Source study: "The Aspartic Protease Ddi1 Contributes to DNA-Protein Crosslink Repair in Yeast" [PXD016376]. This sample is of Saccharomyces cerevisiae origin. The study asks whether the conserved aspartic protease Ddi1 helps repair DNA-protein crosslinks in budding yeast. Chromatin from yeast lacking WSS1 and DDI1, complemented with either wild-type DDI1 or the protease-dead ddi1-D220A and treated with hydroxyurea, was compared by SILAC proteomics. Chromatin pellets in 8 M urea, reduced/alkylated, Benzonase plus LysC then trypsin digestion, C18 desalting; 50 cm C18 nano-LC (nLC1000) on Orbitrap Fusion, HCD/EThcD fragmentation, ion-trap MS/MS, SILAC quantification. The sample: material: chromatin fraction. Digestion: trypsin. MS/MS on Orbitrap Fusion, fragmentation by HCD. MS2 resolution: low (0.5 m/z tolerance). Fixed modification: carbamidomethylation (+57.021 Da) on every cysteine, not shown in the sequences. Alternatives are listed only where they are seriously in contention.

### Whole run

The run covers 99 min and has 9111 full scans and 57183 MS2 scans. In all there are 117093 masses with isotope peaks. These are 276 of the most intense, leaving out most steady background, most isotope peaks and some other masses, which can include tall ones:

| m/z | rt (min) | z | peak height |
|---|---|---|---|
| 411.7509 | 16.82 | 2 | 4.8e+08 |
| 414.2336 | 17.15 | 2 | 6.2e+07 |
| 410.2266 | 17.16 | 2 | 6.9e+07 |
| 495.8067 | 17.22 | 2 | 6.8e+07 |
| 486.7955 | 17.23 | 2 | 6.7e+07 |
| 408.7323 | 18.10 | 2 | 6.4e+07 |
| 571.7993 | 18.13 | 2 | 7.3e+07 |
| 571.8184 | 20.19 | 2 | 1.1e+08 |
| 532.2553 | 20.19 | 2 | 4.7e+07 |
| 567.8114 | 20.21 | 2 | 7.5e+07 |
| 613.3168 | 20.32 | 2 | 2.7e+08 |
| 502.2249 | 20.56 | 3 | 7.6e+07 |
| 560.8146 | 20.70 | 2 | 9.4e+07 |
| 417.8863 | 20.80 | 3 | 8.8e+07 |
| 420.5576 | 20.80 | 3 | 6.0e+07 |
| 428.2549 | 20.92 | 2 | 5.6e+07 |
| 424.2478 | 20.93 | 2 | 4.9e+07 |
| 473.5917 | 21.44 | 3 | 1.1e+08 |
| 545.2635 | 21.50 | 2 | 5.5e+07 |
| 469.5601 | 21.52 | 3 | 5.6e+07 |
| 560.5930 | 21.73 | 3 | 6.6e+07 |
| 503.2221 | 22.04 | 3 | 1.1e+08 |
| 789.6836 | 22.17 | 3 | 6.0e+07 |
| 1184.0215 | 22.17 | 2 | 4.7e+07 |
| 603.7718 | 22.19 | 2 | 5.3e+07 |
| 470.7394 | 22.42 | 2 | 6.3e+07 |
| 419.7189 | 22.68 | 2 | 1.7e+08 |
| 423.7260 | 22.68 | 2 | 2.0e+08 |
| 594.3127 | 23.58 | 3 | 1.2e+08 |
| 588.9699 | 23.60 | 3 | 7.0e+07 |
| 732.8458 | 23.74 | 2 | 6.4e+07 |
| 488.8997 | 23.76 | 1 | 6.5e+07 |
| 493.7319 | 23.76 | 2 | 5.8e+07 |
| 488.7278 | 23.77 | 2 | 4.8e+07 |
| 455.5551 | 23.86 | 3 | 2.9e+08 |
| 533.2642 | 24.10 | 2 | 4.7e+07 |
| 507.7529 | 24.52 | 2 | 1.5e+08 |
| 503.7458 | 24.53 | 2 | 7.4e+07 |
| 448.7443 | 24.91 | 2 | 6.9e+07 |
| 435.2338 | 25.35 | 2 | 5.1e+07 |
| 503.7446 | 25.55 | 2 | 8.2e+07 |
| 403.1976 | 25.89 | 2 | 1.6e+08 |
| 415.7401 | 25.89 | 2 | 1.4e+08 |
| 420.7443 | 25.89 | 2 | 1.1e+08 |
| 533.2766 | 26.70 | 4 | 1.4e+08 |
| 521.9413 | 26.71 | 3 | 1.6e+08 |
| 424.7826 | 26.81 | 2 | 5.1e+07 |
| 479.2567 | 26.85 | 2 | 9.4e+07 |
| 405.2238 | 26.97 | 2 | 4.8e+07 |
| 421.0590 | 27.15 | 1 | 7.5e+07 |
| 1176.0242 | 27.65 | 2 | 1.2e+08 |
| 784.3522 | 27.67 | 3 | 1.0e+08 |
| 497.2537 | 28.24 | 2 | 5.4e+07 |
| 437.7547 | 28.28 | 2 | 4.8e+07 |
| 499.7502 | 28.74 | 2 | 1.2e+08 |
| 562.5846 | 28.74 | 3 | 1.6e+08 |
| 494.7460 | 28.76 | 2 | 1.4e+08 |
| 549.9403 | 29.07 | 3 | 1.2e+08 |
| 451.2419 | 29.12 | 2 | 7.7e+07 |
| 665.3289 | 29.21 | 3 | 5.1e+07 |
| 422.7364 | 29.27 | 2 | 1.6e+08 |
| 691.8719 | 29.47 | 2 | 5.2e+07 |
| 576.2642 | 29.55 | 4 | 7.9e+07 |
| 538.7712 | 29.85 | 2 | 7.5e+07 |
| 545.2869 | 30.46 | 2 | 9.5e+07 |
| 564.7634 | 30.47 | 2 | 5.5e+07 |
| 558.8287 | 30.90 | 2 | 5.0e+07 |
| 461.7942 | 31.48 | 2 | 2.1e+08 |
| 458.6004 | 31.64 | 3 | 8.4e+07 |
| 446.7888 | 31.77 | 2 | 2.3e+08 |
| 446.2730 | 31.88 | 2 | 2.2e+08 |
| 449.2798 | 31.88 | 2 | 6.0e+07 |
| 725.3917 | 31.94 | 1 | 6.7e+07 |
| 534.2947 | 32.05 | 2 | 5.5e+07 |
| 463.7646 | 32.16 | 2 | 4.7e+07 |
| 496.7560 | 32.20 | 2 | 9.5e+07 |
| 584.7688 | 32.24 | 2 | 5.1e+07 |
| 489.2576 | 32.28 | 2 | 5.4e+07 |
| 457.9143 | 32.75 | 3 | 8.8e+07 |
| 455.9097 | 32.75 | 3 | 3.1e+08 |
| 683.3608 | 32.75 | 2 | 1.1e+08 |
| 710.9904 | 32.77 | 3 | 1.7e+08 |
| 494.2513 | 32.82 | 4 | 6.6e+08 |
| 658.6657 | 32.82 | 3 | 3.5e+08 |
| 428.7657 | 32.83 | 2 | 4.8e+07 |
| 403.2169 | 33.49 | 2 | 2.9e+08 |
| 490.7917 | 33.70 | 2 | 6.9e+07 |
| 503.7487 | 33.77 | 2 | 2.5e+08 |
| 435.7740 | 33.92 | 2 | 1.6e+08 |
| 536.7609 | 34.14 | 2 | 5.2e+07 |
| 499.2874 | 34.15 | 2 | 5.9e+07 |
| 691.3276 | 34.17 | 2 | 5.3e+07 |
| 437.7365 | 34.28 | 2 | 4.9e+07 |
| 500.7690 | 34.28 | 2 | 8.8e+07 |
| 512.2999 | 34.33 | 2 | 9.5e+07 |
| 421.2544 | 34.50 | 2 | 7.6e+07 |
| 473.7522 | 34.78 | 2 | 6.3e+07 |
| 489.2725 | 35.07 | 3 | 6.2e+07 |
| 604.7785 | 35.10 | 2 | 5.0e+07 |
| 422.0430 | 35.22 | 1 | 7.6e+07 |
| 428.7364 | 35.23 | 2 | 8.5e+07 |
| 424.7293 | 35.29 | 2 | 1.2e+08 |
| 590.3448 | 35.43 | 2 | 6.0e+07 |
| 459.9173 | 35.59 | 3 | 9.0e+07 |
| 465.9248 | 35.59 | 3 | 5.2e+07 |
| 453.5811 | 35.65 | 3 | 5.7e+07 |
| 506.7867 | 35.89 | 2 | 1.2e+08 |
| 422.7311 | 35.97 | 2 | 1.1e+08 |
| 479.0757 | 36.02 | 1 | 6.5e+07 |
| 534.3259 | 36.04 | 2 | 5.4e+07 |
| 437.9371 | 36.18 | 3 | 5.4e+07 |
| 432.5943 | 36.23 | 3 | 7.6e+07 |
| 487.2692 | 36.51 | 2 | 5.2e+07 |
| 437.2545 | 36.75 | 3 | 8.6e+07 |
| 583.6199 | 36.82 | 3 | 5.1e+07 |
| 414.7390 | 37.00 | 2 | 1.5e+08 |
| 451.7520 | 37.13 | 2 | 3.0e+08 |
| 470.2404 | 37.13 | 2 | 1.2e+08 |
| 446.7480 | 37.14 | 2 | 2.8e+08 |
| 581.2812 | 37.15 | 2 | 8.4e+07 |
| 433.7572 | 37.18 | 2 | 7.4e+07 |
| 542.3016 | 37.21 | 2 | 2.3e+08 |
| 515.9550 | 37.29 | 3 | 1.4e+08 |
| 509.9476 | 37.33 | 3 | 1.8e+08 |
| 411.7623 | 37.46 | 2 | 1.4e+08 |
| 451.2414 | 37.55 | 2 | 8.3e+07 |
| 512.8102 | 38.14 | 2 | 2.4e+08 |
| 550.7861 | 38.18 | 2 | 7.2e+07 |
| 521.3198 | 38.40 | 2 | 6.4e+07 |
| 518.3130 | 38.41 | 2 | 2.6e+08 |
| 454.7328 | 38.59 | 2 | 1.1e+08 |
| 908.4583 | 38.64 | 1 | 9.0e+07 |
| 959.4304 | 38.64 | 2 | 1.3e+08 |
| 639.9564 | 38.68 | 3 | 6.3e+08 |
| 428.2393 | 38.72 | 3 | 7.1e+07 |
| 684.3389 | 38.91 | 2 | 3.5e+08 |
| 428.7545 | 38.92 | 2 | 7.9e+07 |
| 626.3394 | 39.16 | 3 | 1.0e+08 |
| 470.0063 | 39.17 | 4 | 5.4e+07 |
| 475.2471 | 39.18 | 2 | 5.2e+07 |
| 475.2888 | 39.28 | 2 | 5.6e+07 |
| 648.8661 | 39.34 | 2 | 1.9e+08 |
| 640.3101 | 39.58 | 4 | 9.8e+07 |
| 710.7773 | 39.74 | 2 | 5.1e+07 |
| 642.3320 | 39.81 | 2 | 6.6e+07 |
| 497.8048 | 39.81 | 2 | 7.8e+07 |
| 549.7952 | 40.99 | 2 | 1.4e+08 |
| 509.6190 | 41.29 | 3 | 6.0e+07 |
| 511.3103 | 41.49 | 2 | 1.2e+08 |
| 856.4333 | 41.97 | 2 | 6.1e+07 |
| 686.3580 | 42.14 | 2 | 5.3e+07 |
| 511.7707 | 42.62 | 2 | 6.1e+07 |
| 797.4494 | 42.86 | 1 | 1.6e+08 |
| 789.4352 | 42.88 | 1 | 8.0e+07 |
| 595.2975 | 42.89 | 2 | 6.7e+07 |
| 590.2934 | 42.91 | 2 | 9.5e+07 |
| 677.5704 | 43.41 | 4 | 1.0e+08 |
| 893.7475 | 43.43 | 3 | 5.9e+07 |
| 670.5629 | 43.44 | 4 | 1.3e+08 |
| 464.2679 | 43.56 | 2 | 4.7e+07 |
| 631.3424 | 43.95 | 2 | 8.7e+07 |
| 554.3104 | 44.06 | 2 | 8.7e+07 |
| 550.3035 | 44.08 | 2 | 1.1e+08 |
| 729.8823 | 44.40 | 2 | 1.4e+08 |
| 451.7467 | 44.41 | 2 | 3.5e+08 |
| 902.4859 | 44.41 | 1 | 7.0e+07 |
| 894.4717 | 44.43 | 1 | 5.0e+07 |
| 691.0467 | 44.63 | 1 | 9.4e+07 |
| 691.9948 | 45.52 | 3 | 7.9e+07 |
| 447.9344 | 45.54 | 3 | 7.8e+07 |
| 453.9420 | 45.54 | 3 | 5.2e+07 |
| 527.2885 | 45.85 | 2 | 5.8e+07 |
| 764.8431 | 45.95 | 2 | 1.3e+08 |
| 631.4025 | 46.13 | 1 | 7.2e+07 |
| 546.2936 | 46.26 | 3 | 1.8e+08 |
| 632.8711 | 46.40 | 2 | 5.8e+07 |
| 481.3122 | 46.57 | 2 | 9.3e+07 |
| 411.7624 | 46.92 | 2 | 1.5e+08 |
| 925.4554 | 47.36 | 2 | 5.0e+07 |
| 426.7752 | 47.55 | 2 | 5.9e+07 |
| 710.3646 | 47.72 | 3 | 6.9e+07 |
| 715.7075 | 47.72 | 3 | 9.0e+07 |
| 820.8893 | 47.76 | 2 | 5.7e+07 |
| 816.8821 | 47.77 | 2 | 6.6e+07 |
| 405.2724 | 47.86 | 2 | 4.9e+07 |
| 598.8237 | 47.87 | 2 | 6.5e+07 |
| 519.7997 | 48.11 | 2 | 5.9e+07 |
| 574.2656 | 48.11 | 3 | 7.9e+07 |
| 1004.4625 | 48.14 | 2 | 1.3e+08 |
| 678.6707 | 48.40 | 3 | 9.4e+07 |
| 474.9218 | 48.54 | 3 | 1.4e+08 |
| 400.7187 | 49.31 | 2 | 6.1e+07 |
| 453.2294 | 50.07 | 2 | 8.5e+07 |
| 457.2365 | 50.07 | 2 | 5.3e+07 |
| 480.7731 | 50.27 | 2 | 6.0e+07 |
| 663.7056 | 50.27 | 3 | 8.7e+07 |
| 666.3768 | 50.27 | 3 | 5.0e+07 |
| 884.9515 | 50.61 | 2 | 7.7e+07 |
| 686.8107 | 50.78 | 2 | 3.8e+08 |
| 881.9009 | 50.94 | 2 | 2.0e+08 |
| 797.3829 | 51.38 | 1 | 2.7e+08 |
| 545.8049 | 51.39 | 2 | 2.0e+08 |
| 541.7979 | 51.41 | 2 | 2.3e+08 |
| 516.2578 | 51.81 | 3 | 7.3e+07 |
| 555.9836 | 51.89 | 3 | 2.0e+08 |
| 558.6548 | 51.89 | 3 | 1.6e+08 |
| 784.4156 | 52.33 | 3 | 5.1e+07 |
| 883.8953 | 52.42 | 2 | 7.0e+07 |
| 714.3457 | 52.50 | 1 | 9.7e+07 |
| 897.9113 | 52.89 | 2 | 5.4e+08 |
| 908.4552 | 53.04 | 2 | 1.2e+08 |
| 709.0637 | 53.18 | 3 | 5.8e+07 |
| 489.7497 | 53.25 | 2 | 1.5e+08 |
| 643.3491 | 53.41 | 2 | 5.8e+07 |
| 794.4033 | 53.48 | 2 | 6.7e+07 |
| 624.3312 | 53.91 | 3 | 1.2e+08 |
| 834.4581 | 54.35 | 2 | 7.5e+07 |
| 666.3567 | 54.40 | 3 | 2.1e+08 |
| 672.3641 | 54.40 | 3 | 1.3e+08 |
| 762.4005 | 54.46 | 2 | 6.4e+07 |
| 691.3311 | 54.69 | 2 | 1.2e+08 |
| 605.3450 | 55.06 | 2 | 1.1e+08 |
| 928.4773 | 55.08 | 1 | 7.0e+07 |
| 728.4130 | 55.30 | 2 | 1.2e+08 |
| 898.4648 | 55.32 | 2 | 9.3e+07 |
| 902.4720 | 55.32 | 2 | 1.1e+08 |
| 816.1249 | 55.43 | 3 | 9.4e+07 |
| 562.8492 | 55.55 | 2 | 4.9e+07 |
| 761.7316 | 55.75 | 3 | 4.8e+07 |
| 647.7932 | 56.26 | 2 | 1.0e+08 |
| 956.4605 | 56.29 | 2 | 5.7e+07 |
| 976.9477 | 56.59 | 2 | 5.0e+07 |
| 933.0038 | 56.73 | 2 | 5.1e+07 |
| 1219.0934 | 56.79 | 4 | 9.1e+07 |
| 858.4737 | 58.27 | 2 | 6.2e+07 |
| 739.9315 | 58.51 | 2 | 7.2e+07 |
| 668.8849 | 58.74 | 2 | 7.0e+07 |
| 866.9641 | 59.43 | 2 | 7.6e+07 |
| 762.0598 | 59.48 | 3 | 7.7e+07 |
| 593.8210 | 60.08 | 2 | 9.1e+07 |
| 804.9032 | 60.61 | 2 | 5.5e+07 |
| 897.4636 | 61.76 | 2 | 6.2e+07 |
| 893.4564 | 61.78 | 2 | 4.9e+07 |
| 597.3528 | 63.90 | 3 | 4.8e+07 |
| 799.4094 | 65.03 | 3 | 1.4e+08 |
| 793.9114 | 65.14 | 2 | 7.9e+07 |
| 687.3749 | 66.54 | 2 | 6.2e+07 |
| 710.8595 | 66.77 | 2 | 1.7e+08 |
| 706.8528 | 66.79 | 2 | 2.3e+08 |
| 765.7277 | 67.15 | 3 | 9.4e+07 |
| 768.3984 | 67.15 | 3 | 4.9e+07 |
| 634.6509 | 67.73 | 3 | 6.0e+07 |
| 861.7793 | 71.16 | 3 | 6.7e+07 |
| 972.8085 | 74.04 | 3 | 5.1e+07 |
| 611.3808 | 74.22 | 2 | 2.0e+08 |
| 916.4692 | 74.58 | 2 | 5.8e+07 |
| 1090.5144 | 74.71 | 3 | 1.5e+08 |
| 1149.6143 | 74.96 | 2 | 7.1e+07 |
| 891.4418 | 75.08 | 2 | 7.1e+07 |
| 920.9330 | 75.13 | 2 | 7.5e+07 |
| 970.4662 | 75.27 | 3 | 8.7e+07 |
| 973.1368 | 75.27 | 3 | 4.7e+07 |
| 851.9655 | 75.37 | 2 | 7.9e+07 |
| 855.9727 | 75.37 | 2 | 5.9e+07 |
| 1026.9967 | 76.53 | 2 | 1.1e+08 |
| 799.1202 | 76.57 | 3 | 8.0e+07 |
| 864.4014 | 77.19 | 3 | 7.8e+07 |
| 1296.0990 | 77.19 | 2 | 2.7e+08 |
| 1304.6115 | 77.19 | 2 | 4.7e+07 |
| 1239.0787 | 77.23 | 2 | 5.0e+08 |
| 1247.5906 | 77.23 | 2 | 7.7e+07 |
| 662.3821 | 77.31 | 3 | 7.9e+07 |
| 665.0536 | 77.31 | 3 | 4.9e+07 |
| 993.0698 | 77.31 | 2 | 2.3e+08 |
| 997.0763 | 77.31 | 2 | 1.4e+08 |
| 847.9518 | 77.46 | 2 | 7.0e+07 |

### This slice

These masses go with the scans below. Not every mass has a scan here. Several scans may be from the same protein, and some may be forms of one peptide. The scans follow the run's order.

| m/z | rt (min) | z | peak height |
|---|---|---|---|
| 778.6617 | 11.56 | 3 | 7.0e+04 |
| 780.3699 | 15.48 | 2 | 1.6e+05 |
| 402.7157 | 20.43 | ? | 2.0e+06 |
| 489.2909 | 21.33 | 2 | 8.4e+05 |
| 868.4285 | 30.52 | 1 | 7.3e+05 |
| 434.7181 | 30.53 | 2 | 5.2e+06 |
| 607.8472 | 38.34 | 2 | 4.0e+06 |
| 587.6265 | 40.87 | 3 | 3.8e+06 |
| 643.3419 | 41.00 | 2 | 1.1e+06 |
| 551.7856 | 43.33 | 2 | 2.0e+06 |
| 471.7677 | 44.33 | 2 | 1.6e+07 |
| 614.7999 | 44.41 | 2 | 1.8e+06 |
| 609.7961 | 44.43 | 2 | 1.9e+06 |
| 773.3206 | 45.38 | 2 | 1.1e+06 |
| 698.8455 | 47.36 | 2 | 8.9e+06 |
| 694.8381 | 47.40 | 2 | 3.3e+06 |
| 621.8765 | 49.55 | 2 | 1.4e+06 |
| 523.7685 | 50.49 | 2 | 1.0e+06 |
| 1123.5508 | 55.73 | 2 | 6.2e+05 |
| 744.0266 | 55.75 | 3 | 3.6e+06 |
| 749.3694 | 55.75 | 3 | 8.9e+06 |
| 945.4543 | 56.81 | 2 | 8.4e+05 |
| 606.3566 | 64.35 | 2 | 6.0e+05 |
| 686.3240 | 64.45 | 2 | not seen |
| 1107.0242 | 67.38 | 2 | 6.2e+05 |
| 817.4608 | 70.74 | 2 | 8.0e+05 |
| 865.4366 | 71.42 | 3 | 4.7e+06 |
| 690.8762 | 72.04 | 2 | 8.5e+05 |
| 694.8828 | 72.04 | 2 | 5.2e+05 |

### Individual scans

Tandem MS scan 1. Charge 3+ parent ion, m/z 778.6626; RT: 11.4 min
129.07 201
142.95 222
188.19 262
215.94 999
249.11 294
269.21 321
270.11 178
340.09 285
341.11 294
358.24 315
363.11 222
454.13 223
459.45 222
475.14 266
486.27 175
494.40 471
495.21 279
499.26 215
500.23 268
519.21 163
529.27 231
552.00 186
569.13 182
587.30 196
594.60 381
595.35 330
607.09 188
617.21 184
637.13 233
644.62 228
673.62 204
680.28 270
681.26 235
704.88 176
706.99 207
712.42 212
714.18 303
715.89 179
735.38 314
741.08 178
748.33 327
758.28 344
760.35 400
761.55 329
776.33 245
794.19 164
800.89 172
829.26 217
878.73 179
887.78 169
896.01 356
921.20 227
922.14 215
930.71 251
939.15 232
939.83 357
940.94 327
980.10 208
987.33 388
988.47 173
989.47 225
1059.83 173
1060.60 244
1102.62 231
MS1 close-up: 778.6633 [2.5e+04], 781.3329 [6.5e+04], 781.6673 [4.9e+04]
Candidate: NTAAVSSENDNEN(deam)GTANGSHDTK
Reliability: 95%
Identified fragments: 363.11: y3 | 500.23: y4 | 587.30: y5 | 758.28: y7 | 829.26: y8 | 987.33: y10 | 494.40: y10^2 | 1102.62: y11 | 552.00: y11^2 | 673.62: y13^2 | 896.01: y17^2 | 939.83: y18^2 | 1059.83: y21^2 | 215.94: b2 | 358.24: b4 | 760.35: b8 | 989.47: b10 | 617.21: b12^2 | 129.07: y1-H2O | 269.21: b3-H2O | 340.09: b4-H2O | 341.11: b4-NH3 | 188.19: a2 | 988.47: y10 isotope

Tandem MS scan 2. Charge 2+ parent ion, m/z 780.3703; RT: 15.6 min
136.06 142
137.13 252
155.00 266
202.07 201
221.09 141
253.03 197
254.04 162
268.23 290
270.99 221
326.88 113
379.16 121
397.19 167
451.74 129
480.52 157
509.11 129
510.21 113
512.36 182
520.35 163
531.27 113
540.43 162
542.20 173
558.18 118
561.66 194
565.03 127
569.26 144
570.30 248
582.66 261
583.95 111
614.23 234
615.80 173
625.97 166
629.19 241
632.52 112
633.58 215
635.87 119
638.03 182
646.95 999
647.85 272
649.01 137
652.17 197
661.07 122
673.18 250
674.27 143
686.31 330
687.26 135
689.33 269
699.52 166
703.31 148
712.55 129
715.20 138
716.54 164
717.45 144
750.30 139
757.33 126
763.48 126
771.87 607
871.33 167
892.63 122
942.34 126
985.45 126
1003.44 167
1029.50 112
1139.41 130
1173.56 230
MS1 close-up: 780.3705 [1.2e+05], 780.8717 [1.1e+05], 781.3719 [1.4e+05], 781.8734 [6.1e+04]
Candidate: YGLSHDHTHDEIK(+8)
Reliability: 99%
Identified fragments: 155.00: y1 | 268.23: y2 | 397.19: y3 | 512.36: y4 | 750.30: y6 | 1139.41: y9 | 570.30: y9^2 | 221.09: b2 | 558.18: b5 | 673.18: b6 | 646.95: b11^2 | 137.13: y1-H2O | 379.16: y3-H2O | 985.45: y8-NH3 | 674.27: b6 isotope

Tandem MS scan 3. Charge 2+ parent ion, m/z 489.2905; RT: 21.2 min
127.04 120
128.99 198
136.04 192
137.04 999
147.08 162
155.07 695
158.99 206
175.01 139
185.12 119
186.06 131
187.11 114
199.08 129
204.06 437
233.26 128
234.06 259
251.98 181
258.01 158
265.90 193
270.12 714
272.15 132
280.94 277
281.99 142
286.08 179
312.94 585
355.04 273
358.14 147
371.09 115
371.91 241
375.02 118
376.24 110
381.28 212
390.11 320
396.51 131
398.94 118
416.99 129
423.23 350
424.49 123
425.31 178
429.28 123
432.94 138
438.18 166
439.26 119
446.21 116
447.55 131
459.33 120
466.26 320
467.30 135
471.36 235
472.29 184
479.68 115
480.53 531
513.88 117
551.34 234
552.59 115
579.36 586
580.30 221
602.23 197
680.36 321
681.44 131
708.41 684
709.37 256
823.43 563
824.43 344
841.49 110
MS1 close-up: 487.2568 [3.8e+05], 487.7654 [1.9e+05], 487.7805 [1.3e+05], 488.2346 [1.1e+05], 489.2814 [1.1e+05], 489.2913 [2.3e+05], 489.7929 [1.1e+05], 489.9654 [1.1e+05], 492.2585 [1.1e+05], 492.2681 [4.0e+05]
Candidate: R(+10)VSILEDK(+8)
Reliability: 99%
Identified fragments: 155.07: y1 | 270.12: y2 | 466.26: b4 | 579.36: b5 | 708.41: b6 | 823.43: b7 | 137.04: y1-H2O | 480.53: parent-H2O^2 | 467.30: b4 isotope | 580.30: b5 isotope | 709.37: b6 isotope | 824.43: b7 isotope

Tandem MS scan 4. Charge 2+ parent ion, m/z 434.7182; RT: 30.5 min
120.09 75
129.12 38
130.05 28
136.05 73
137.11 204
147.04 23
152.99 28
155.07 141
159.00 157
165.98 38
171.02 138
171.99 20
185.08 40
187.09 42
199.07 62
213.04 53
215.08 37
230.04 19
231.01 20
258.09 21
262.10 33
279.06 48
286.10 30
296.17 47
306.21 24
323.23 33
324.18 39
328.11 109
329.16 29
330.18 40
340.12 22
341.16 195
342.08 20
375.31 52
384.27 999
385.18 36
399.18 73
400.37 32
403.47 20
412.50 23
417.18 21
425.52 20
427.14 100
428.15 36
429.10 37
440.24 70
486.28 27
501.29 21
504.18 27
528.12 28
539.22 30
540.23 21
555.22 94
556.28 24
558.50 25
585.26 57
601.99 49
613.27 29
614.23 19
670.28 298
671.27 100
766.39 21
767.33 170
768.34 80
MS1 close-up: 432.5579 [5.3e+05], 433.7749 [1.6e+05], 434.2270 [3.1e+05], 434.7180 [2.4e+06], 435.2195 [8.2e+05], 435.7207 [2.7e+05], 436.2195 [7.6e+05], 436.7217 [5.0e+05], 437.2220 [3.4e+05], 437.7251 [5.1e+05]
Candidate: TPDDVWK(+8)
Reliability: 99%
Identified fragments: 155.07: y1 | 341.16: y2 | 440.24: y3 | 555.22: y4 | 670.28: y5 | 767.33: y6 | 384.27: y6^2 | 199.07: b2 | 429.10: b4 | 528.12: b5 | 137.11: y1-H2O | 324.18: y2-NH3 | 296.17: b3-H2O | 171.02: a2 | 286.10: a3 | 159.00: immonium W | 556.28: y4 isotope | 671.27: y5 isotope | 768.34: y6 isotope

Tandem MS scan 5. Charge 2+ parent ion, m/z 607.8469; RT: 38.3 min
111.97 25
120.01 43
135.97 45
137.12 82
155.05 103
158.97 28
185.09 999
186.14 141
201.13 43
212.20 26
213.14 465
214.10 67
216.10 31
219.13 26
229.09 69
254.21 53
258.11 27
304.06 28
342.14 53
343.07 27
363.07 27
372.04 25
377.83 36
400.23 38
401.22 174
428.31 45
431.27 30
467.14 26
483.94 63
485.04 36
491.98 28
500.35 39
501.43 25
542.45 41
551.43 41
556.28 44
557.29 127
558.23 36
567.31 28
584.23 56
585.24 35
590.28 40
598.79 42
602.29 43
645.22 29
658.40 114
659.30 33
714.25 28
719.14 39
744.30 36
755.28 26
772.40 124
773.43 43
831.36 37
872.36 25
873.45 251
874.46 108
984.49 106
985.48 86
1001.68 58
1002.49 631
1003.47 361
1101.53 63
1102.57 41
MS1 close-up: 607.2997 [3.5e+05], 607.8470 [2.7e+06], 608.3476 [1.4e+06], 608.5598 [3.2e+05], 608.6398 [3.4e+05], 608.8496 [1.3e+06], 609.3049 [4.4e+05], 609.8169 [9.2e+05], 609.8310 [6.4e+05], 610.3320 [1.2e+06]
Candidate: LVETNTGVFVK(+8)
Reliability: 99%
Identified fragments: 155.05: y1 | 254.21: y2 | 401.22: y3 | 500.35: y4 | 658.40: y6 | 772.40: y7 | 873.45: y8 | 1002.49: y9 | 1101.53: y10 | 213.14: b2 | 342.14: b3 | 137.12: y1-H2O | 984.49: y9-H2O | 185.09: a2 | 557.29: y5 or b5 | 598.79: parent-H2O^2 | 120.01: immonium F | 659.30: y6 isotope | 773.43: y7 isotope | 874.46: y8 isotope | 1003.47: y9 isotope | 1102.57: y10 isotope

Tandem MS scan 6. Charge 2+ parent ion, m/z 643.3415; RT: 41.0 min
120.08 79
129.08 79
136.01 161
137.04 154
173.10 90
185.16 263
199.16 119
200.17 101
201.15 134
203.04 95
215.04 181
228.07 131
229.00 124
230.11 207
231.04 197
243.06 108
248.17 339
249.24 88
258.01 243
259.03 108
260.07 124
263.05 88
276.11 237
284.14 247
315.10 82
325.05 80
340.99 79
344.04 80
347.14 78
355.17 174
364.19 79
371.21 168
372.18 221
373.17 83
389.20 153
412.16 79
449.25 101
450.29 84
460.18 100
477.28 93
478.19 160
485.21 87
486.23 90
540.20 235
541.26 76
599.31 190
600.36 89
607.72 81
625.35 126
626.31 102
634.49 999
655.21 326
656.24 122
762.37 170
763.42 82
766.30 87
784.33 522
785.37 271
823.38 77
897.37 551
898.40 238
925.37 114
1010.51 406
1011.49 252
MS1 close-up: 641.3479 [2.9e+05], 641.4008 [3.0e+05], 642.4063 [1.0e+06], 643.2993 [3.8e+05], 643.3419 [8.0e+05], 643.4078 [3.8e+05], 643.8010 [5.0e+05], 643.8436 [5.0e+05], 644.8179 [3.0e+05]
Candidate: QFIIEDQQVR(+10)
Reliability: 99%
Identified fragments: 185.16: y1 | 284.14: y2 | 412.16: y3 | 540.20: y4 | 655.21: y5 | 784.33: y6 | 897.37: y7 | 449.25: y7^2 | 1010.51: y8 | 276.11: b2 | 389.20: b3 | 766.30: y6-H2O | 258.01: b2-H2O | 371.21: b3-H2O | 372.18: b3-NH3 | 485.21: b4-NH3 | 248.17: a2 | 634.49: parent-H2O^2 | 120.08: immonium F | 541.26: y4 isotope | 656.24: y5 isotope | 785.37: y6 isotope | 898.40: y7 isotope | 1011.49: y8 isotope

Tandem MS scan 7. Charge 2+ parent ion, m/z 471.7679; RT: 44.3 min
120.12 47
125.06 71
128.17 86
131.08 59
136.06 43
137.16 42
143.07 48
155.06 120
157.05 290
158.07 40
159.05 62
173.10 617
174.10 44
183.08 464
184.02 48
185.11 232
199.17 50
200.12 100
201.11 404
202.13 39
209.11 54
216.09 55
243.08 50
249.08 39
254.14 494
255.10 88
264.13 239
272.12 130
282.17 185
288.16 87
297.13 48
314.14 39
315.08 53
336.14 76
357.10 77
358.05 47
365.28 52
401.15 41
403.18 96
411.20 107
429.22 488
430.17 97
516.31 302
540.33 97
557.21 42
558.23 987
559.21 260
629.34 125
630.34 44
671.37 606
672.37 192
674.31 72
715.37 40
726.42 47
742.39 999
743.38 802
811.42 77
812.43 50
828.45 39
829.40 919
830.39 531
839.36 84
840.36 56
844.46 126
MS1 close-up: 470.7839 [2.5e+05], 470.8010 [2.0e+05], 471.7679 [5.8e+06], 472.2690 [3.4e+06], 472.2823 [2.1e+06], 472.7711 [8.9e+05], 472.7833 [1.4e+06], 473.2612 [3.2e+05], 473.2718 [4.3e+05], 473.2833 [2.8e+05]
Candidate: LSAIEFPR(+10)
Reliability: 99%
Identified fragments: 185.11: y1 | 282.17: y2 | 429.22: y3 | 558.23: y4 | 671.37: y5 | 336.14: y5^2 | 742.39: y6 | 829.40: y7 | 201.11: b2 | 272.12: b3 | 264.13: y2-H2O | 411.20: y3-H2O | 540.33: y4-H2O | 811.42: y7-H2O | 183.08: b2-H2O | 254.14: b3-H2O | 173.10: a2 | 120.12: immonium F | 430.17: y3 isotope | 559.21: y4 isotope | 672.37: y5 isotope | 830.39: y7 isotope

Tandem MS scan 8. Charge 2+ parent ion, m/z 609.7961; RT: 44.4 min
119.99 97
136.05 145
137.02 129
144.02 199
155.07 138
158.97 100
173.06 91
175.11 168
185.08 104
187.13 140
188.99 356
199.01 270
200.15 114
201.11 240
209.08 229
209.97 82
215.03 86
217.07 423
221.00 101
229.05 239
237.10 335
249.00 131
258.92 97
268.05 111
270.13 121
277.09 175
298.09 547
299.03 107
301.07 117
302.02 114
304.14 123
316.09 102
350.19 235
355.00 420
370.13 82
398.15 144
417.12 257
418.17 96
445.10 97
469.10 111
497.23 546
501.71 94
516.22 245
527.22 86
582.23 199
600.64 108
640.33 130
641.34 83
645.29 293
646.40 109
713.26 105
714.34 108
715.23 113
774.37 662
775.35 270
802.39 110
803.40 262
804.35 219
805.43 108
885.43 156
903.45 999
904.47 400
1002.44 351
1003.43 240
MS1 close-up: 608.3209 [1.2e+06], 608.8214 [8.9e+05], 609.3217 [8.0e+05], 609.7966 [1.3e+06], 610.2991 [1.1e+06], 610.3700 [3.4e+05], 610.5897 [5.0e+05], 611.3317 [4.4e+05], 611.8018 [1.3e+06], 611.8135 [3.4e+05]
Candidate: DTVEEEVLER
Reliability: 99%
Identified fragments: 175.11: y1 | 304.14: y2 | 516.22: y4 | 645.29: y5 | 774.37: y6 | 903.45: y7 | 1002.44: y8 | 501.71: y8^2 | 217.07: b2 | 316.09: b3 | 445.10: b4 | 802.39: b7 | 199.01: b2-H2O | 298.09: b3-H2O | 188.99: a2 | 417.12: y3 or a4 | 600.64: parent-H2O^2 | 646.40: y5 isotope | 775.35: y6 isotope | 904.47: y7 isotope | 1003.43: y8 isotope

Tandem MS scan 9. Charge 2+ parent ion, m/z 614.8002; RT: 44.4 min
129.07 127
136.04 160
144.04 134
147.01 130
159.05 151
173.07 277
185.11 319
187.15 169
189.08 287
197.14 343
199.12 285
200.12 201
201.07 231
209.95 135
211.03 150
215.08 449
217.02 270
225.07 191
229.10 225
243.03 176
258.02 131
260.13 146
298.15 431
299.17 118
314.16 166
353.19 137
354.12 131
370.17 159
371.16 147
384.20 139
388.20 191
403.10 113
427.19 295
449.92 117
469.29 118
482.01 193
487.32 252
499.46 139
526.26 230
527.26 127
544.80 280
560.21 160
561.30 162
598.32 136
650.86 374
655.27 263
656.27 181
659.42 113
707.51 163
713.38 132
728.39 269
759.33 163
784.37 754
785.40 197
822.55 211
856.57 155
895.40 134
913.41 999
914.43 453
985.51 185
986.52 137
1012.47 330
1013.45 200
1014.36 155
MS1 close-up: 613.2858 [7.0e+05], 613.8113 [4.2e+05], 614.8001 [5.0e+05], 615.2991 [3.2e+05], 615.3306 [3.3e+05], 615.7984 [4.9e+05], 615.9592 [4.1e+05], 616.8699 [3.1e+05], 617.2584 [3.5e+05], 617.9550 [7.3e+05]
Compared with scan 8, the neutral mass is about 10.01 Da heavier. Recurring here: that scan's b2. Moved by the same mass: scan 8's y1 to 185.11, y2 to 314.16, y4 to 526.26, y5 to 655.27, y6 to 784.37.
Candidate: DTVEEEVLER(+10)
Reliability: 99%
Identified fragments: 185.11: y1 | 314.16: y2 | 526.26: y4 | 655.27: y5 | 784.37: y6 | 913.41: y7 | 1012.47: y8 | 217.02: b2 | 895.40: y7-H2O | 199.12: b2-H2O | 298.15: b3-H2O | 189.08: a2 | 427.19: y3 or b4-H2O | 785.40: y6 isotope | 914.43: y7 isotope | 1013.45: y8 isotope

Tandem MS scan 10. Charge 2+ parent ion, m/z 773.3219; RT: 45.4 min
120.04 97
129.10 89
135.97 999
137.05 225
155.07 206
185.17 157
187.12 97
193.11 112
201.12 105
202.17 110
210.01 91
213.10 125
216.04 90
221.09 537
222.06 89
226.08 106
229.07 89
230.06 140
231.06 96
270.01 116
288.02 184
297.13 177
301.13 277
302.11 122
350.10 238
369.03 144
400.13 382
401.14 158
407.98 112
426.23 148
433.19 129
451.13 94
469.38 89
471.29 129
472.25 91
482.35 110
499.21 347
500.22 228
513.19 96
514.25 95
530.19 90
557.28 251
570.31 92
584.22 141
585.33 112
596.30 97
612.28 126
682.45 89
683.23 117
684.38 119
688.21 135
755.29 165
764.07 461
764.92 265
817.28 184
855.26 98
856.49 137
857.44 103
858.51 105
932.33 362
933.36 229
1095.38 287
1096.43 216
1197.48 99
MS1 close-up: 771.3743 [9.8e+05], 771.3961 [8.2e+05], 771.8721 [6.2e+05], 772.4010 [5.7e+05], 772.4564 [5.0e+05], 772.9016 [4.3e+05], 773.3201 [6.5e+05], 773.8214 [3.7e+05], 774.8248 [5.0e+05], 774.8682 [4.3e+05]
Candidate: YGETYDEMMEAAK(+8)
Reliability: 99%
Identified fragments: 155.07: y1 | 226.08: y2 | 297.13: y3 | 426.23: y4 | 557.28: y5 | 688.21: y6 | 817.28: y7 | 932.33: y8 | 1095.38: y9 | 221.09: b2 | 350.10: b3 | 451.13: b4 | 400.13: y7-H2O^2 | 433.19: b4-H2O | 193.11: a2 | 764.07: parent-H2O^2 | 933.36: y8 isotope | 1096.43: y9 isotope

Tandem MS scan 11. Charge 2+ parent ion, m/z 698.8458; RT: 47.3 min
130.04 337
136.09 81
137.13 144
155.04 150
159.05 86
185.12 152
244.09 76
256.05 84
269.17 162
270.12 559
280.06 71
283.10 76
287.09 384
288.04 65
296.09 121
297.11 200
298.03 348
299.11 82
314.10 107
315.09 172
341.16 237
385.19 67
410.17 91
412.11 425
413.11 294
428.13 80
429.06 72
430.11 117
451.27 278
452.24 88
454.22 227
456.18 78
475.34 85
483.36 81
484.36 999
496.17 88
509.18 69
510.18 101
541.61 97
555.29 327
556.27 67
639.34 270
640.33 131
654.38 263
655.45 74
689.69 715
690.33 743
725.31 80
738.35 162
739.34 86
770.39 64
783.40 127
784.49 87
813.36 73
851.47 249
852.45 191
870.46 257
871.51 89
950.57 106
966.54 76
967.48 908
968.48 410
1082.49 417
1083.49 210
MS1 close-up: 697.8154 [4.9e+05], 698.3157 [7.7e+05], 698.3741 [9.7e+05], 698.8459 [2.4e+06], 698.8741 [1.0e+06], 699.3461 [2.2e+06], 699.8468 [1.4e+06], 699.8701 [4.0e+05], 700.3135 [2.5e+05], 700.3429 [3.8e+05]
Candidate: QWDPSEVTLADK(+8)
Reliability: 99%
Identified fragments: 155.04: y1 | 270.12: y2 | 341.16: y3 | 454.22: y4 | 555.29: y5 | 654.38: y6 | 783.40: y7 | 870.46: y8 | 967.48: y9 | 484.36: y9^2 | 1082.49: y10 | 315.09: b2 | 430.11: b3 | 137.13: y1-H2O | 297.11: b2-H2O | 298.03: b2-NH3 | 412.11: b3-H2O | 509.18: b4-H2O | 510.18: b4-NH3 | 725.31: b6-H2O | 287.09: a2 | 689.69: parent-H2O^2 | 159.05: immonium W | 556.27: y5 isotope | 655.45: y6 isotope | 871.51: y8 isotope | 968.48: y9 isotope | 1083.49: y10 isotope

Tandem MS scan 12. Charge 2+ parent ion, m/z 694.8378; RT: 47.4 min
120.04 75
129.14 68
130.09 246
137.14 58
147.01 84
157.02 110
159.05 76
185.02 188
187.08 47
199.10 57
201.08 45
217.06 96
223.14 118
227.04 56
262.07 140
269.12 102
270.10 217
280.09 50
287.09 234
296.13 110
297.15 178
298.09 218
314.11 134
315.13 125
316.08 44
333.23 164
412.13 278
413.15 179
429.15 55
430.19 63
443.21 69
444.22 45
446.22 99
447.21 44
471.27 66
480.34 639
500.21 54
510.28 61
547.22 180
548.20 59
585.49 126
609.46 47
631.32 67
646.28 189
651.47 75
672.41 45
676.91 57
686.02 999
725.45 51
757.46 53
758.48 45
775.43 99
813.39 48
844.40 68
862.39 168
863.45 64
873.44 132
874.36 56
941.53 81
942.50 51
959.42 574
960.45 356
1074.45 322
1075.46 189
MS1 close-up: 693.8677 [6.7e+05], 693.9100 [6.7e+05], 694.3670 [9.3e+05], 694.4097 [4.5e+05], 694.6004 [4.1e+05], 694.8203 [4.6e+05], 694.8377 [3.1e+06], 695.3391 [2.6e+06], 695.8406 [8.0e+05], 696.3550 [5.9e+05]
Against scan 11, the neutral mass is about 8.02 Da lighter. The peaks in common include that scan's b3. Moved by the same mass: that scan's y1 to 147.01, y2 to 262.07, y3 to 333.23, y4 to 446.22, y5 to 547.22.
Candidate: QWDPSEVTLADK
Reliability: 99%
Identified fragments: 147.01: y1 | 262.07: y2 | 333.23: y3 | 446.22: y4 | 547.22: y5 | 646.28: y6 | 775.43: y7 | 862.39: y8 | 959.42: y9 | 480.34: y9^2 | 1074.45: y10 | 430.19: b3 | 130.09: y1-NH3 | 429.15: y4-NH3 | 757.46: y7-H2O | 844.40: y8-H2O | 297.15: b2-H2O | 298.09: b2-NH3 | 412.13: b3-H2O | 510.28: b4-NH3 | 287.09: a2 | 686.02: parent-H2O^2 | 159.05: immonium W | 548.20: y5 isotope | 863.45: y8 isotope | 960.45: y9 isotope | 1075.46: y10 isotope

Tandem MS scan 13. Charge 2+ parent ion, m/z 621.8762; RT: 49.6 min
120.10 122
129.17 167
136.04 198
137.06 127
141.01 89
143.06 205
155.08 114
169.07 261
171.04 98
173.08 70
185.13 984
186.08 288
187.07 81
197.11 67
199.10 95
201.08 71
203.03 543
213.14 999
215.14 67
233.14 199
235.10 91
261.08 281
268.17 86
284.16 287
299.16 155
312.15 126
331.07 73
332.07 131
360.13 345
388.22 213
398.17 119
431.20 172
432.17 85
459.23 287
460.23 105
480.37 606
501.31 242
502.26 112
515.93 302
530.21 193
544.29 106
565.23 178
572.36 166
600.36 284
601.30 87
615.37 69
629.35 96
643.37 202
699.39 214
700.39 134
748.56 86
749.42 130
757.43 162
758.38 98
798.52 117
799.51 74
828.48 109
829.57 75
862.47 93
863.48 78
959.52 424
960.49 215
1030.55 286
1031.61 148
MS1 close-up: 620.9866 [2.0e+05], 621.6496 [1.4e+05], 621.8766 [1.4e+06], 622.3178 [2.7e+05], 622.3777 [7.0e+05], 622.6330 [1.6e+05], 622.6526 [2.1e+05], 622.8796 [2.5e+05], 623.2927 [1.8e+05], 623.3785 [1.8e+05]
Candidate: VIAPYVVIGKPS
Reliability: 99%
Identified fragments: 203.03: y2 | 331.07: y3 | 388.22: y4 | 501.31: y5 | 600.36: y6 | 699.39: y7 | 862.47: y8 | 959.52: y9 | 480.37: y9^2 | 1030.55: y10 | 515.93: y10^2 | 572.36: y11^2 | 213.14: b2 | 284.16: b3 | 544.29: b5 | 643.37: b6 | 185.13: a2 | 615.37: a6 | 136.04: immonium Y | 601.30: y6 isotope | 960.49: y9 isotope | 1031.61: y10 isotope

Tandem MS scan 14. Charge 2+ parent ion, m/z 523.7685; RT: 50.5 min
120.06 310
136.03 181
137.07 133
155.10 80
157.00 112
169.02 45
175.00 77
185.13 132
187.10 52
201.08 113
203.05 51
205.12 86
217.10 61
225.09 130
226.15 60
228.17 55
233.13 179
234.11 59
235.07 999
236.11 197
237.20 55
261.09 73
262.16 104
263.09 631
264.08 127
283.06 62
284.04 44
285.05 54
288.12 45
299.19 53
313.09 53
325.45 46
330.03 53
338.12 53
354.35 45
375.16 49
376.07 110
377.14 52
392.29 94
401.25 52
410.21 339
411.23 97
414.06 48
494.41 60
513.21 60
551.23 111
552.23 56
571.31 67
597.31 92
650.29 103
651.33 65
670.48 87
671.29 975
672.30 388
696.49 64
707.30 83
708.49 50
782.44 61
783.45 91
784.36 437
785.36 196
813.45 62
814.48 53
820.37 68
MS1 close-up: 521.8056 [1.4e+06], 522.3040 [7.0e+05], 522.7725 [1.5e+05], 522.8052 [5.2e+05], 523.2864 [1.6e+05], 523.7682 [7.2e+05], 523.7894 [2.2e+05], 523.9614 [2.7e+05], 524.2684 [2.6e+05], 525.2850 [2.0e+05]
Candidate: DFIFNPQR(+10)
Reliability: 95%
Identified fragments: 185.13: y1 | 313.09: y2 | 410.21: y3 | 671.29: y5 | 784.36: y6 | 263.09: b2 | 376.07: b3 | 392.29: y3-H2O | 235.07: a2 | 120.06: immonium F | 411.23: y3 isotope | 672.30: y5 isotope | 785.36: y6 isotope

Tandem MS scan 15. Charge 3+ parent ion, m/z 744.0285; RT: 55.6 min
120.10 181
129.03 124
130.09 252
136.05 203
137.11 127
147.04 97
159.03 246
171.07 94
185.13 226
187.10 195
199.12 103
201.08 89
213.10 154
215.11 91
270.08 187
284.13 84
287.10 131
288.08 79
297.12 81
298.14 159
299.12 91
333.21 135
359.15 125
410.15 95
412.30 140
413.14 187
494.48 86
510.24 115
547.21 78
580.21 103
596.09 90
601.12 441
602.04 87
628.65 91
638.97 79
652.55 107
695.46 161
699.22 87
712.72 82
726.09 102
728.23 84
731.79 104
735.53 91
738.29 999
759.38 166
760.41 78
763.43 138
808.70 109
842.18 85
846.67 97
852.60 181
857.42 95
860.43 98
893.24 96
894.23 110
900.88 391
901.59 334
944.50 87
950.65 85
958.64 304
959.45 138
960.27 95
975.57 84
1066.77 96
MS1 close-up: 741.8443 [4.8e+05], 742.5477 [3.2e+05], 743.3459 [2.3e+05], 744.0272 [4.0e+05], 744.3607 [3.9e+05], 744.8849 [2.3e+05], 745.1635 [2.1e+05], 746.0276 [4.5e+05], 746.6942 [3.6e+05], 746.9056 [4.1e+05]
Candidate: QWDPSEVTLADKTPDDVWK
Reliability: 99%
Identified fragments: 147.04: y1 | 333.21: y2 | 547.21: y4 | 759.38: y6 | 860.43: y7 | 852.60: y15^2 | 900.88: y16^2 | 601.12: y16^3 | 958.64: y17^2 | 129.03: y1-H2O | 130.09: y1-NH3 | 297.12: b2-H2O | 298.14: b2-NH3 | 413.14: b3-NH3 | 510.24: b4-NH3 | 287.10: a2 | 738.29: parent-H2O^3 | 159.03: immonium W | 760.41: y6 isotope

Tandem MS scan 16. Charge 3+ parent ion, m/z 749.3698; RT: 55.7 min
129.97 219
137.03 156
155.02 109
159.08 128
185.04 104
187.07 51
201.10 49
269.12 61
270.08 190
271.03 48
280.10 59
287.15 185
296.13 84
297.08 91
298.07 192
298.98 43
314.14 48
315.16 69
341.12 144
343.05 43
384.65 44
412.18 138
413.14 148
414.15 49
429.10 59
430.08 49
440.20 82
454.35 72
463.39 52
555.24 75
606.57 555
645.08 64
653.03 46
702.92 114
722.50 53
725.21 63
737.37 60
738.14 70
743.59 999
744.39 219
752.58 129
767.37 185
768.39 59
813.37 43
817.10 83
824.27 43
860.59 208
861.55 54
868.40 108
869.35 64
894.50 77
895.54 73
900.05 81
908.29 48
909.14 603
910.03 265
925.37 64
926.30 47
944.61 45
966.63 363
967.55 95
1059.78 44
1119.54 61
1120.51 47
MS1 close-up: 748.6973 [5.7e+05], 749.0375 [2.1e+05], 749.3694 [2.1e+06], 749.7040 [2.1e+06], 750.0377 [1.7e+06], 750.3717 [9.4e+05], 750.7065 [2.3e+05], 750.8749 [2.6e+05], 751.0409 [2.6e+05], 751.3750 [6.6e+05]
Against scan 15, the neutral mass is about 16.02 Da heavier. Moved by the same mass, divided by the ion's charge: that scan's y15^2 to 860.59, y16^2 to 909.14, y16^3 to 606.57, y17^2 to 966.63.
Candidate: QWDPSEVTLADK(+8)TPDDVWK(+8)
Reliability: 99%
Identified fragments: 155.02: y1 | 341.12: y2 | 440.20: y3 | 767.37: y6 | 868.40: y7 | 1119.54: y9 | 702.92: y12^2 | 752.58: y13^2 | 817.10: y14^2 | 860.59: y15^2 | 909.14: y16^2 | 606.57: y16^3 | 966.63: y17^2 | 1059.78: y18^2 | 315.16: b2 | 137.03: y1-H2O | 900.05: y16-H2O^2 | 297.08: b2-H2O | 298.07: b2-NH3 | 412.18: b3-H2O | 413.14: b3-NH3 | 725.21: b6-H2O | 824.27: b7-H2O | 925.37: b8-H2O | 287.15: a2 | 743.59: parent-H2O^3 | 159.08: immonium W | 414.15: b3-NH3 isotope | 768.39: y6 isotope | 869.35: y7 isotope | 1120.51: y9 isotope

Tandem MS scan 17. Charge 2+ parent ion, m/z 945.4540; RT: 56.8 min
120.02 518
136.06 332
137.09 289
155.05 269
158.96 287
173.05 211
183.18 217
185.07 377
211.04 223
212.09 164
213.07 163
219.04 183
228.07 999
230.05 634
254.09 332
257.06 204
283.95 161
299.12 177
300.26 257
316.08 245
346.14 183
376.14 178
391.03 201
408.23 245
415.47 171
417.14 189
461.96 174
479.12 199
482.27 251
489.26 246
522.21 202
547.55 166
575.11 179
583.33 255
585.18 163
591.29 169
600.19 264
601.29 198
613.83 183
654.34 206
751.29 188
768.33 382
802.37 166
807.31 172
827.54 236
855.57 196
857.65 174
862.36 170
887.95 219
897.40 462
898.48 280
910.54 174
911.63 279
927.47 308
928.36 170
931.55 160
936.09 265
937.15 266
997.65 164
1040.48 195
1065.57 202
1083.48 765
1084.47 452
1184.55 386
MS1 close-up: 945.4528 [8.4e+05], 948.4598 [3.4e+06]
Candidate: LNYDEATWENATDIVK(+8)
Reliability: 99%
Identified fragments: 155.05: y1 | 254.09: y2 | 482.27: y4 | 583.33: y5 | 654.34: y6 | 768.33: y7 | 897.40: y8 | 1083.48: y9 | 1184.55: y10 | 228.07: b2 | 391.03: b3 | 807.31: b7 | 751.29: y7-NH3 | 211.04: b2-NH3 | 136.06: immonium Y | 158.96: immonium W | 898.48: y8 isotope | 1084.47: y9 isotope

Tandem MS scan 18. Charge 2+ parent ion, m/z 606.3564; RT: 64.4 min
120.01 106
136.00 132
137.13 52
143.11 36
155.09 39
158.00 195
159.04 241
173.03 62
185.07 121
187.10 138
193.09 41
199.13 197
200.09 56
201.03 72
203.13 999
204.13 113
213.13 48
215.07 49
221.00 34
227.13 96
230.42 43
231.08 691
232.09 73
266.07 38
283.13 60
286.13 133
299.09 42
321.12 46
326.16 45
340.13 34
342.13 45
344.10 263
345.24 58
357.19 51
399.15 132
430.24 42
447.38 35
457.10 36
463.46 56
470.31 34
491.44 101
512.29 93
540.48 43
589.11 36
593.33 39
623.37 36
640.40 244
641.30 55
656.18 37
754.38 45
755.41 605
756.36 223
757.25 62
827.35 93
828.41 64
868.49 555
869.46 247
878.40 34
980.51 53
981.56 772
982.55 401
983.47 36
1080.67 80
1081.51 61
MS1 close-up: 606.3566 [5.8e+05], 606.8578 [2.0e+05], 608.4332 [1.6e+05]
Candidate: MVLLDQLLTR(+10)
Reliability: 99%
Identified fragments: 185.07: y1 | 286.13: y2 | 399.15: y3 | 512.29: y4 | 640.40: y5 | 755.41: y6 | 868.49: y7 | 981.56: y8 | 491.44: y8^2 | 1080.67: y9 | 231.08: b2 | 344.10: b3 | 457.10: b4 | 623.37: y5-NH3 | 213.13: b2-H2O | 326.16: b3-H2O | 203.13: a2 | 641.30: y5 isotope | 756.36: y6 isotope | 869.46: y7 isotope | 982.55: y8 isotope | 1081.51: y9 isotope

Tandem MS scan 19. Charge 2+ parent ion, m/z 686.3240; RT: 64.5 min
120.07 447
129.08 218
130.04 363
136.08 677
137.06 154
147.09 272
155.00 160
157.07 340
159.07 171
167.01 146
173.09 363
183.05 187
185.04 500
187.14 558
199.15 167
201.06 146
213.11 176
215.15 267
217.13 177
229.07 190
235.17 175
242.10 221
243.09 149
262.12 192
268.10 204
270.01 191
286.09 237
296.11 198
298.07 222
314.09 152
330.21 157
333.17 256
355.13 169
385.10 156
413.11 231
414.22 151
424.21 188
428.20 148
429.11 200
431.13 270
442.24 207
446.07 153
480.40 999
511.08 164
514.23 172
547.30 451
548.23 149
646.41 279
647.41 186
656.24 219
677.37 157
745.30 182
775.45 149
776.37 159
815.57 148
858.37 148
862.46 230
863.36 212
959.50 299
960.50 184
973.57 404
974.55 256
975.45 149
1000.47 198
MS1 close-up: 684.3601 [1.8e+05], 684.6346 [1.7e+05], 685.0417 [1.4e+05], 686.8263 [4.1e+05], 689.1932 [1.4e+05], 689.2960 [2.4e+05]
Against scan 12, the neutral mass is about 17.03 Da lighter. The peaks in common include that scan's y2, y3, y5, y6, y7, y8, y9 and y9^2. Moved by the same mass: that scan's b3 to 413.11.
Candidate: (pyro)-QWDPSEVTLADK
Reliability: 99%
Identified fragments: 147.09: y1 | 262.12: y2 | 333.17: y3 | 547.30: y5 | 646.41: y6 | 775.45: y7 | 862.46: y8 | 959.50: y9 | 480.40: y9^2 | 298.07: b2 | 413.11: b3 | 129.08: y1-H2O | 130.04: y1-NH3 | 428.20: y4-H2O | 385.10: a3 | 677.37: parent-H2O^2 | 159.07: immonium W | 548.23: y5 isotope | 960.50: y9 isotope

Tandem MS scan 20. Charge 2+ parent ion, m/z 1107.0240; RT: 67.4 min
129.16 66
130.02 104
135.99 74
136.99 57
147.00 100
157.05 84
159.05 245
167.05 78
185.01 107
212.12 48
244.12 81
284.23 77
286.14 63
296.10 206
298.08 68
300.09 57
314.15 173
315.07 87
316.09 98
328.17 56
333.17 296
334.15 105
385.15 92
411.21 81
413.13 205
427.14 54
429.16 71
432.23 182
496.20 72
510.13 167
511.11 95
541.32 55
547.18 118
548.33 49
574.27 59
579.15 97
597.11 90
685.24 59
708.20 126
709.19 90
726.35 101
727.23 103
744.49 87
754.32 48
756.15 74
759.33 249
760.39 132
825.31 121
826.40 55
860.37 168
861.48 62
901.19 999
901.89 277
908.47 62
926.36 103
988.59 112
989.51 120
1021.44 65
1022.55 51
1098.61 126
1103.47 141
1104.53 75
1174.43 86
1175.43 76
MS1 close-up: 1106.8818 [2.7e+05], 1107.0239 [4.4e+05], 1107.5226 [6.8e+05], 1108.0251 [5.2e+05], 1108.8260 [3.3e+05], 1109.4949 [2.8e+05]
Compared with scan 15, the neutral mass is about 17.03 Da lighter. Recurring here: scan 15's y1, y2, y4, y6, y7 and y16^2.
Candidate: (pyro)-QWDPSEVTLADKTPDDVWK
Reliability: 99%
Identified fragments: 147.00: y1 | 333.17: y2 | 432.23: y3 | 547.18: y4 | 759.33: y6 | 860.37: y7 | 988.59: y8 | 1103.47: y9 | 1174.43: y10 | 744.49: y13^2 | 901.19: y16^2 | 298.08: b2 | 413.13: b3 | 510.13: b4 | 597.11: b5 | 726.35: b6 | 825.31: b7 | 926.36: b8 | 129.16: y1-H2O | 130.02: y1-NH3 | 316.09: y2-NH3 | 579.15: b5-H2O | 708.20: b6-H2O | 908.47: b8-H2O | 1021.44: b9-H2O | 385.15: a3 | 159.05: immonium W | 548.33: y4 isotope | 760.39: y6 isotope | 826.40: b7 isotope | 861.48: y7 isotope | 1104.53: y9 isotope | 1175.43: y10 isotope

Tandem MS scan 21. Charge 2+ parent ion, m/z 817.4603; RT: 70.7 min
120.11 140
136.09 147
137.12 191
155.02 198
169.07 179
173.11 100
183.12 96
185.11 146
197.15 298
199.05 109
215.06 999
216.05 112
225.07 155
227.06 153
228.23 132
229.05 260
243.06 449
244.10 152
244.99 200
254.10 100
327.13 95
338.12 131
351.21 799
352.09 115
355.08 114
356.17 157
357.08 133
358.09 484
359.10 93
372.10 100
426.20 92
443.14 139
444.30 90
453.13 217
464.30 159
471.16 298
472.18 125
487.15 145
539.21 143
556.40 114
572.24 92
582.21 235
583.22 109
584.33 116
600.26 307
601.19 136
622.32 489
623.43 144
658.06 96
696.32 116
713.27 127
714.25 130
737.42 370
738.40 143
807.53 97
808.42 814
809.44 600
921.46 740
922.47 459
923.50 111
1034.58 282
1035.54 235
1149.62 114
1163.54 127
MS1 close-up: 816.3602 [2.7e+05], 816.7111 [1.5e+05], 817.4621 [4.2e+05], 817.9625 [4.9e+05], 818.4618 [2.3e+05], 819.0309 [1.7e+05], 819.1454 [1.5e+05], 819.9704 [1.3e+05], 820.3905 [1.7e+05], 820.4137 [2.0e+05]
Candidate: EILDELIADGTLPVK(+8)
Reliability: 99%
Identified fragments: 155.02: y1 | 254.10: y2 | 351.21: y3 | 464.30: y4 | 622.32: y6 | 737.42: y7 | 921.46: y9 | 1034.58: y10 | 1163.54: y11 | 243.06: b2 | 356.17: b3 | 471.16: b4 | 600.26: b5 | 713.27: b6 | 137.12: y1-H2O | 225.07: b2-H2O | 338.12: b3-H2O | 453.13: b4-H2O | 582.21: b5-H2O | 215.06: a2 | 443.14: a4 | 572.24: a5 | 696.32: y13^2 or b6-NH3 | 352.09: y3 isotope | 472.18: b4 isotope | 583.22: b5-H2O isotope | 601.19: b5 isotope | 623.43: y6 isotope | 738.40: y7 isotope | 922.47: y9 isotope | 1035.54: y10 isotope

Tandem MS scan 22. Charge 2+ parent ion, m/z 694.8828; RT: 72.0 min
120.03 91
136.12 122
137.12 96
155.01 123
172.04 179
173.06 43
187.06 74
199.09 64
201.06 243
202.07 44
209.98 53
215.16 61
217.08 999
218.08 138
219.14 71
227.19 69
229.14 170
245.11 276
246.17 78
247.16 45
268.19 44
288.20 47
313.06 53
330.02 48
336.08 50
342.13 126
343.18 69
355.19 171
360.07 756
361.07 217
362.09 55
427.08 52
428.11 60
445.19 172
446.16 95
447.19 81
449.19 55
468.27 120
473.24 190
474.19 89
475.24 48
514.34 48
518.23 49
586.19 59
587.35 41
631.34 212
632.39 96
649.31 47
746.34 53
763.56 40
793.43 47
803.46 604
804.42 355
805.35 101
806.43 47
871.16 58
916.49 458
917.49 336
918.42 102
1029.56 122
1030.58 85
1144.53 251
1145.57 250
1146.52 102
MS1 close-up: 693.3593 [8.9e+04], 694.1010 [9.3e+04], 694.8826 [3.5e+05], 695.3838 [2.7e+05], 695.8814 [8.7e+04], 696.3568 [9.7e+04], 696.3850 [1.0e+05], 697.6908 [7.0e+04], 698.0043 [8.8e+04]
Candidate: MLDILGDYLSIK(+8)
Reliability: 99%
Identified fragments: 155.01: y1 | 268.19: y2 | 355.19: y3 | 468.27: y4 | 631.34: y5 | 746.34: y6 | 803.46: y7 | 916.49: y8 | 1029.56: y9 | 1144.53: y10 | 245.11: b2 | 360.07: b3 | 473.24: b4 | 586.19: b5 | 227.19: b2-H2O | 342.13: b3-H2O | 217.08: a2 | 445.19: a4 | 136.12: immonium Y | 361.07: b3 isotope | 632.39: y5 isotope | 804.42: y7 isotope | 917.49: y8 isotope | 1030.58: y9 isotope

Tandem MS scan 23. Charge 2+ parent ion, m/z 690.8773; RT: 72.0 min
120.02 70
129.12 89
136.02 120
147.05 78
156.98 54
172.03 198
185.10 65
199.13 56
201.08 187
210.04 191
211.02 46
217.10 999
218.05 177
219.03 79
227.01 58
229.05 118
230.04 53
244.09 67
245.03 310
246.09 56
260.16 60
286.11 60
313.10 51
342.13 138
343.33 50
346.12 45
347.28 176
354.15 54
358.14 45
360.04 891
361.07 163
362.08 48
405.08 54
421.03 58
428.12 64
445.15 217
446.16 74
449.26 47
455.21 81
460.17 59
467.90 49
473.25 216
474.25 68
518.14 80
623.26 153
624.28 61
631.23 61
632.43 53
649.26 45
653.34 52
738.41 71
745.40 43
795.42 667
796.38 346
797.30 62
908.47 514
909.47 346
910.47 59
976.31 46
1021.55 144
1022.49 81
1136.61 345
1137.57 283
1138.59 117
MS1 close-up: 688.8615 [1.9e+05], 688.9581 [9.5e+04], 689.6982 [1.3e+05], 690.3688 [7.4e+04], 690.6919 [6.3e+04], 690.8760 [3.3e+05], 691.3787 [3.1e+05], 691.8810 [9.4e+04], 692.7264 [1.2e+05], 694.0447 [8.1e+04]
Compared with scan 22, this peptide measures about 8.01 Da lighter. Recurring here: scan 22's b2, b3 and b4. Shifted by that mass: scan 22's y1 to 147.05, y2 to 260.16, y3 to 347.28, y4 to 460.17, y5 to 623.26.
Candidate: MLDILGDYLSIK
Reliability: 99%
Identified fragments: 147.05: y1 | 260.16: y2 | 347.28: y3 | 460.17: y4 | 623.26: y5 | 738.41: y6 | 795.42: y7 | 908.47: y8 | 1021.55: y9 | 1136.61: y10 | 245.03: b2 | 360.04: b3 | 473.25: b4 | 129.12: y1-H2O | 227.01: b2-H2O | 342.13: b3-H2O | 455.21: b4-H2O | 217.10: a2 | 445.15: a4 | 136.02: immonium Y | 361.07: b3 isotope | 474.25: b4 isotope | 624.28: y5 isotope | 796.38: y7 isotope | 909.47: y8 isotope | 1022.49: y9 isotope | 1137.57: y10 isotope

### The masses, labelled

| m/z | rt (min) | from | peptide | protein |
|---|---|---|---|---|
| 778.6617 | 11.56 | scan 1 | NTAAVSSENDNEN(deam)GTANGSHDTK | ZRT1 |
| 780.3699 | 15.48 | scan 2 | YGLSHDHTHDEIK(+8) | ZRT1 |
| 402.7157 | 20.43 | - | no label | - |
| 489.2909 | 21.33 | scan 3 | R(+10)VSILEDK(+8) | RLP7 |
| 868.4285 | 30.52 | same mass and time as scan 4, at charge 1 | TPDDVWK(+8) | ZRT1 |
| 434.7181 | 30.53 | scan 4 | TPDDVWK(+8) | ZRT1 |
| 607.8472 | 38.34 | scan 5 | LVETNTGVFVK(+8) | RLP7 |
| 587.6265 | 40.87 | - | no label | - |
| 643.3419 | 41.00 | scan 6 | QFIIEDQQVR(+10) | CHD1 |
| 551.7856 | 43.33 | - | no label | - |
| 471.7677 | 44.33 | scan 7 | LSAIEFPR(+10) | ZRT1 |
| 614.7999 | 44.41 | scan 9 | DTVEEEVLER(+10) | CHD1 |
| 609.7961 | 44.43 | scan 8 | DTVEEEVLER | CHD1 |
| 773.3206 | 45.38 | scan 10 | YGETYDEMMEAAK(+8) | CHD1 |
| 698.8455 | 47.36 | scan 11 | QWDPSEVTLADK(+8) | ZRT1 |
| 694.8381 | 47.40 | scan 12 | QWDPSEVTLADK | ZRT1 |
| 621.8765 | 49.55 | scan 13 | VIAPYVVIGKPS | RLP7 |
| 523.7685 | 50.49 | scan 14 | DFIFNPQR(+10) | ZRT1 |
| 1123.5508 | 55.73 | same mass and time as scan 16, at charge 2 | QWDPSEVTLADK(+8)TPDDVWK(+8) | ZRT1 |
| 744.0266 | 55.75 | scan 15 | QWDPSEVTLADKTPDDVWK | ZRT1 |
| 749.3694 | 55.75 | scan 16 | QWDPSEVTLADK(+8)TPDDVWK(+8) | ZRT1 |
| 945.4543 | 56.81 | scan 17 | LNYDEATWENATDIVK(+8) | CHD1 |
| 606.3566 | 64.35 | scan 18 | MVLLDQLLTR(+10) | CHD1 |
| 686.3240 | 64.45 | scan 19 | (pyro)-QWDPSEVTLADK | ZRT1 |
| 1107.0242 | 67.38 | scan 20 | (pyro)-QWDPSEVTLADKTPDDVWK | ZRT1 |
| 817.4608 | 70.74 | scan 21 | EILDELIADGTLPVK(+8) | CHD1 |
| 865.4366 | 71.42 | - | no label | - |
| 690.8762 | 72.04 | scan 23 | MLDILGDYLSIK | CHD1 |
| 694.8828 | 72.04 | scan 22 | MLDILGDYLSIK(+8) | CHD1 |

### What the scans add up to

- Scans 1, 2, 4, 7, 11, 12, 14, 15, 16, 19 and 20: 7 peptides of Zinc-regulated transporter 1 (ZRT1, P32804). These scans cover residues 11-29, 155-167, 173-195, 269-276 and 341-348 of its 376 residues.
- Scans 3, 5 and 13: 3 peptides of Ribosome biogenesis protein RLP7 (RLP7, P40693). These scans cover residues 77-84, 168-178 and 189-200 of its 322 residues.
- Scans 6, 8, 9, 10, 17, 18, 21, 22 and 23: 7 peptides of Chromo domain-containing protein 1 (CHD1, P32657). These scans cover residues 248-257, 314-329, 697-706, 723-734, 823-832, 1030-1044 and 1049-1061 of its 1468 residues.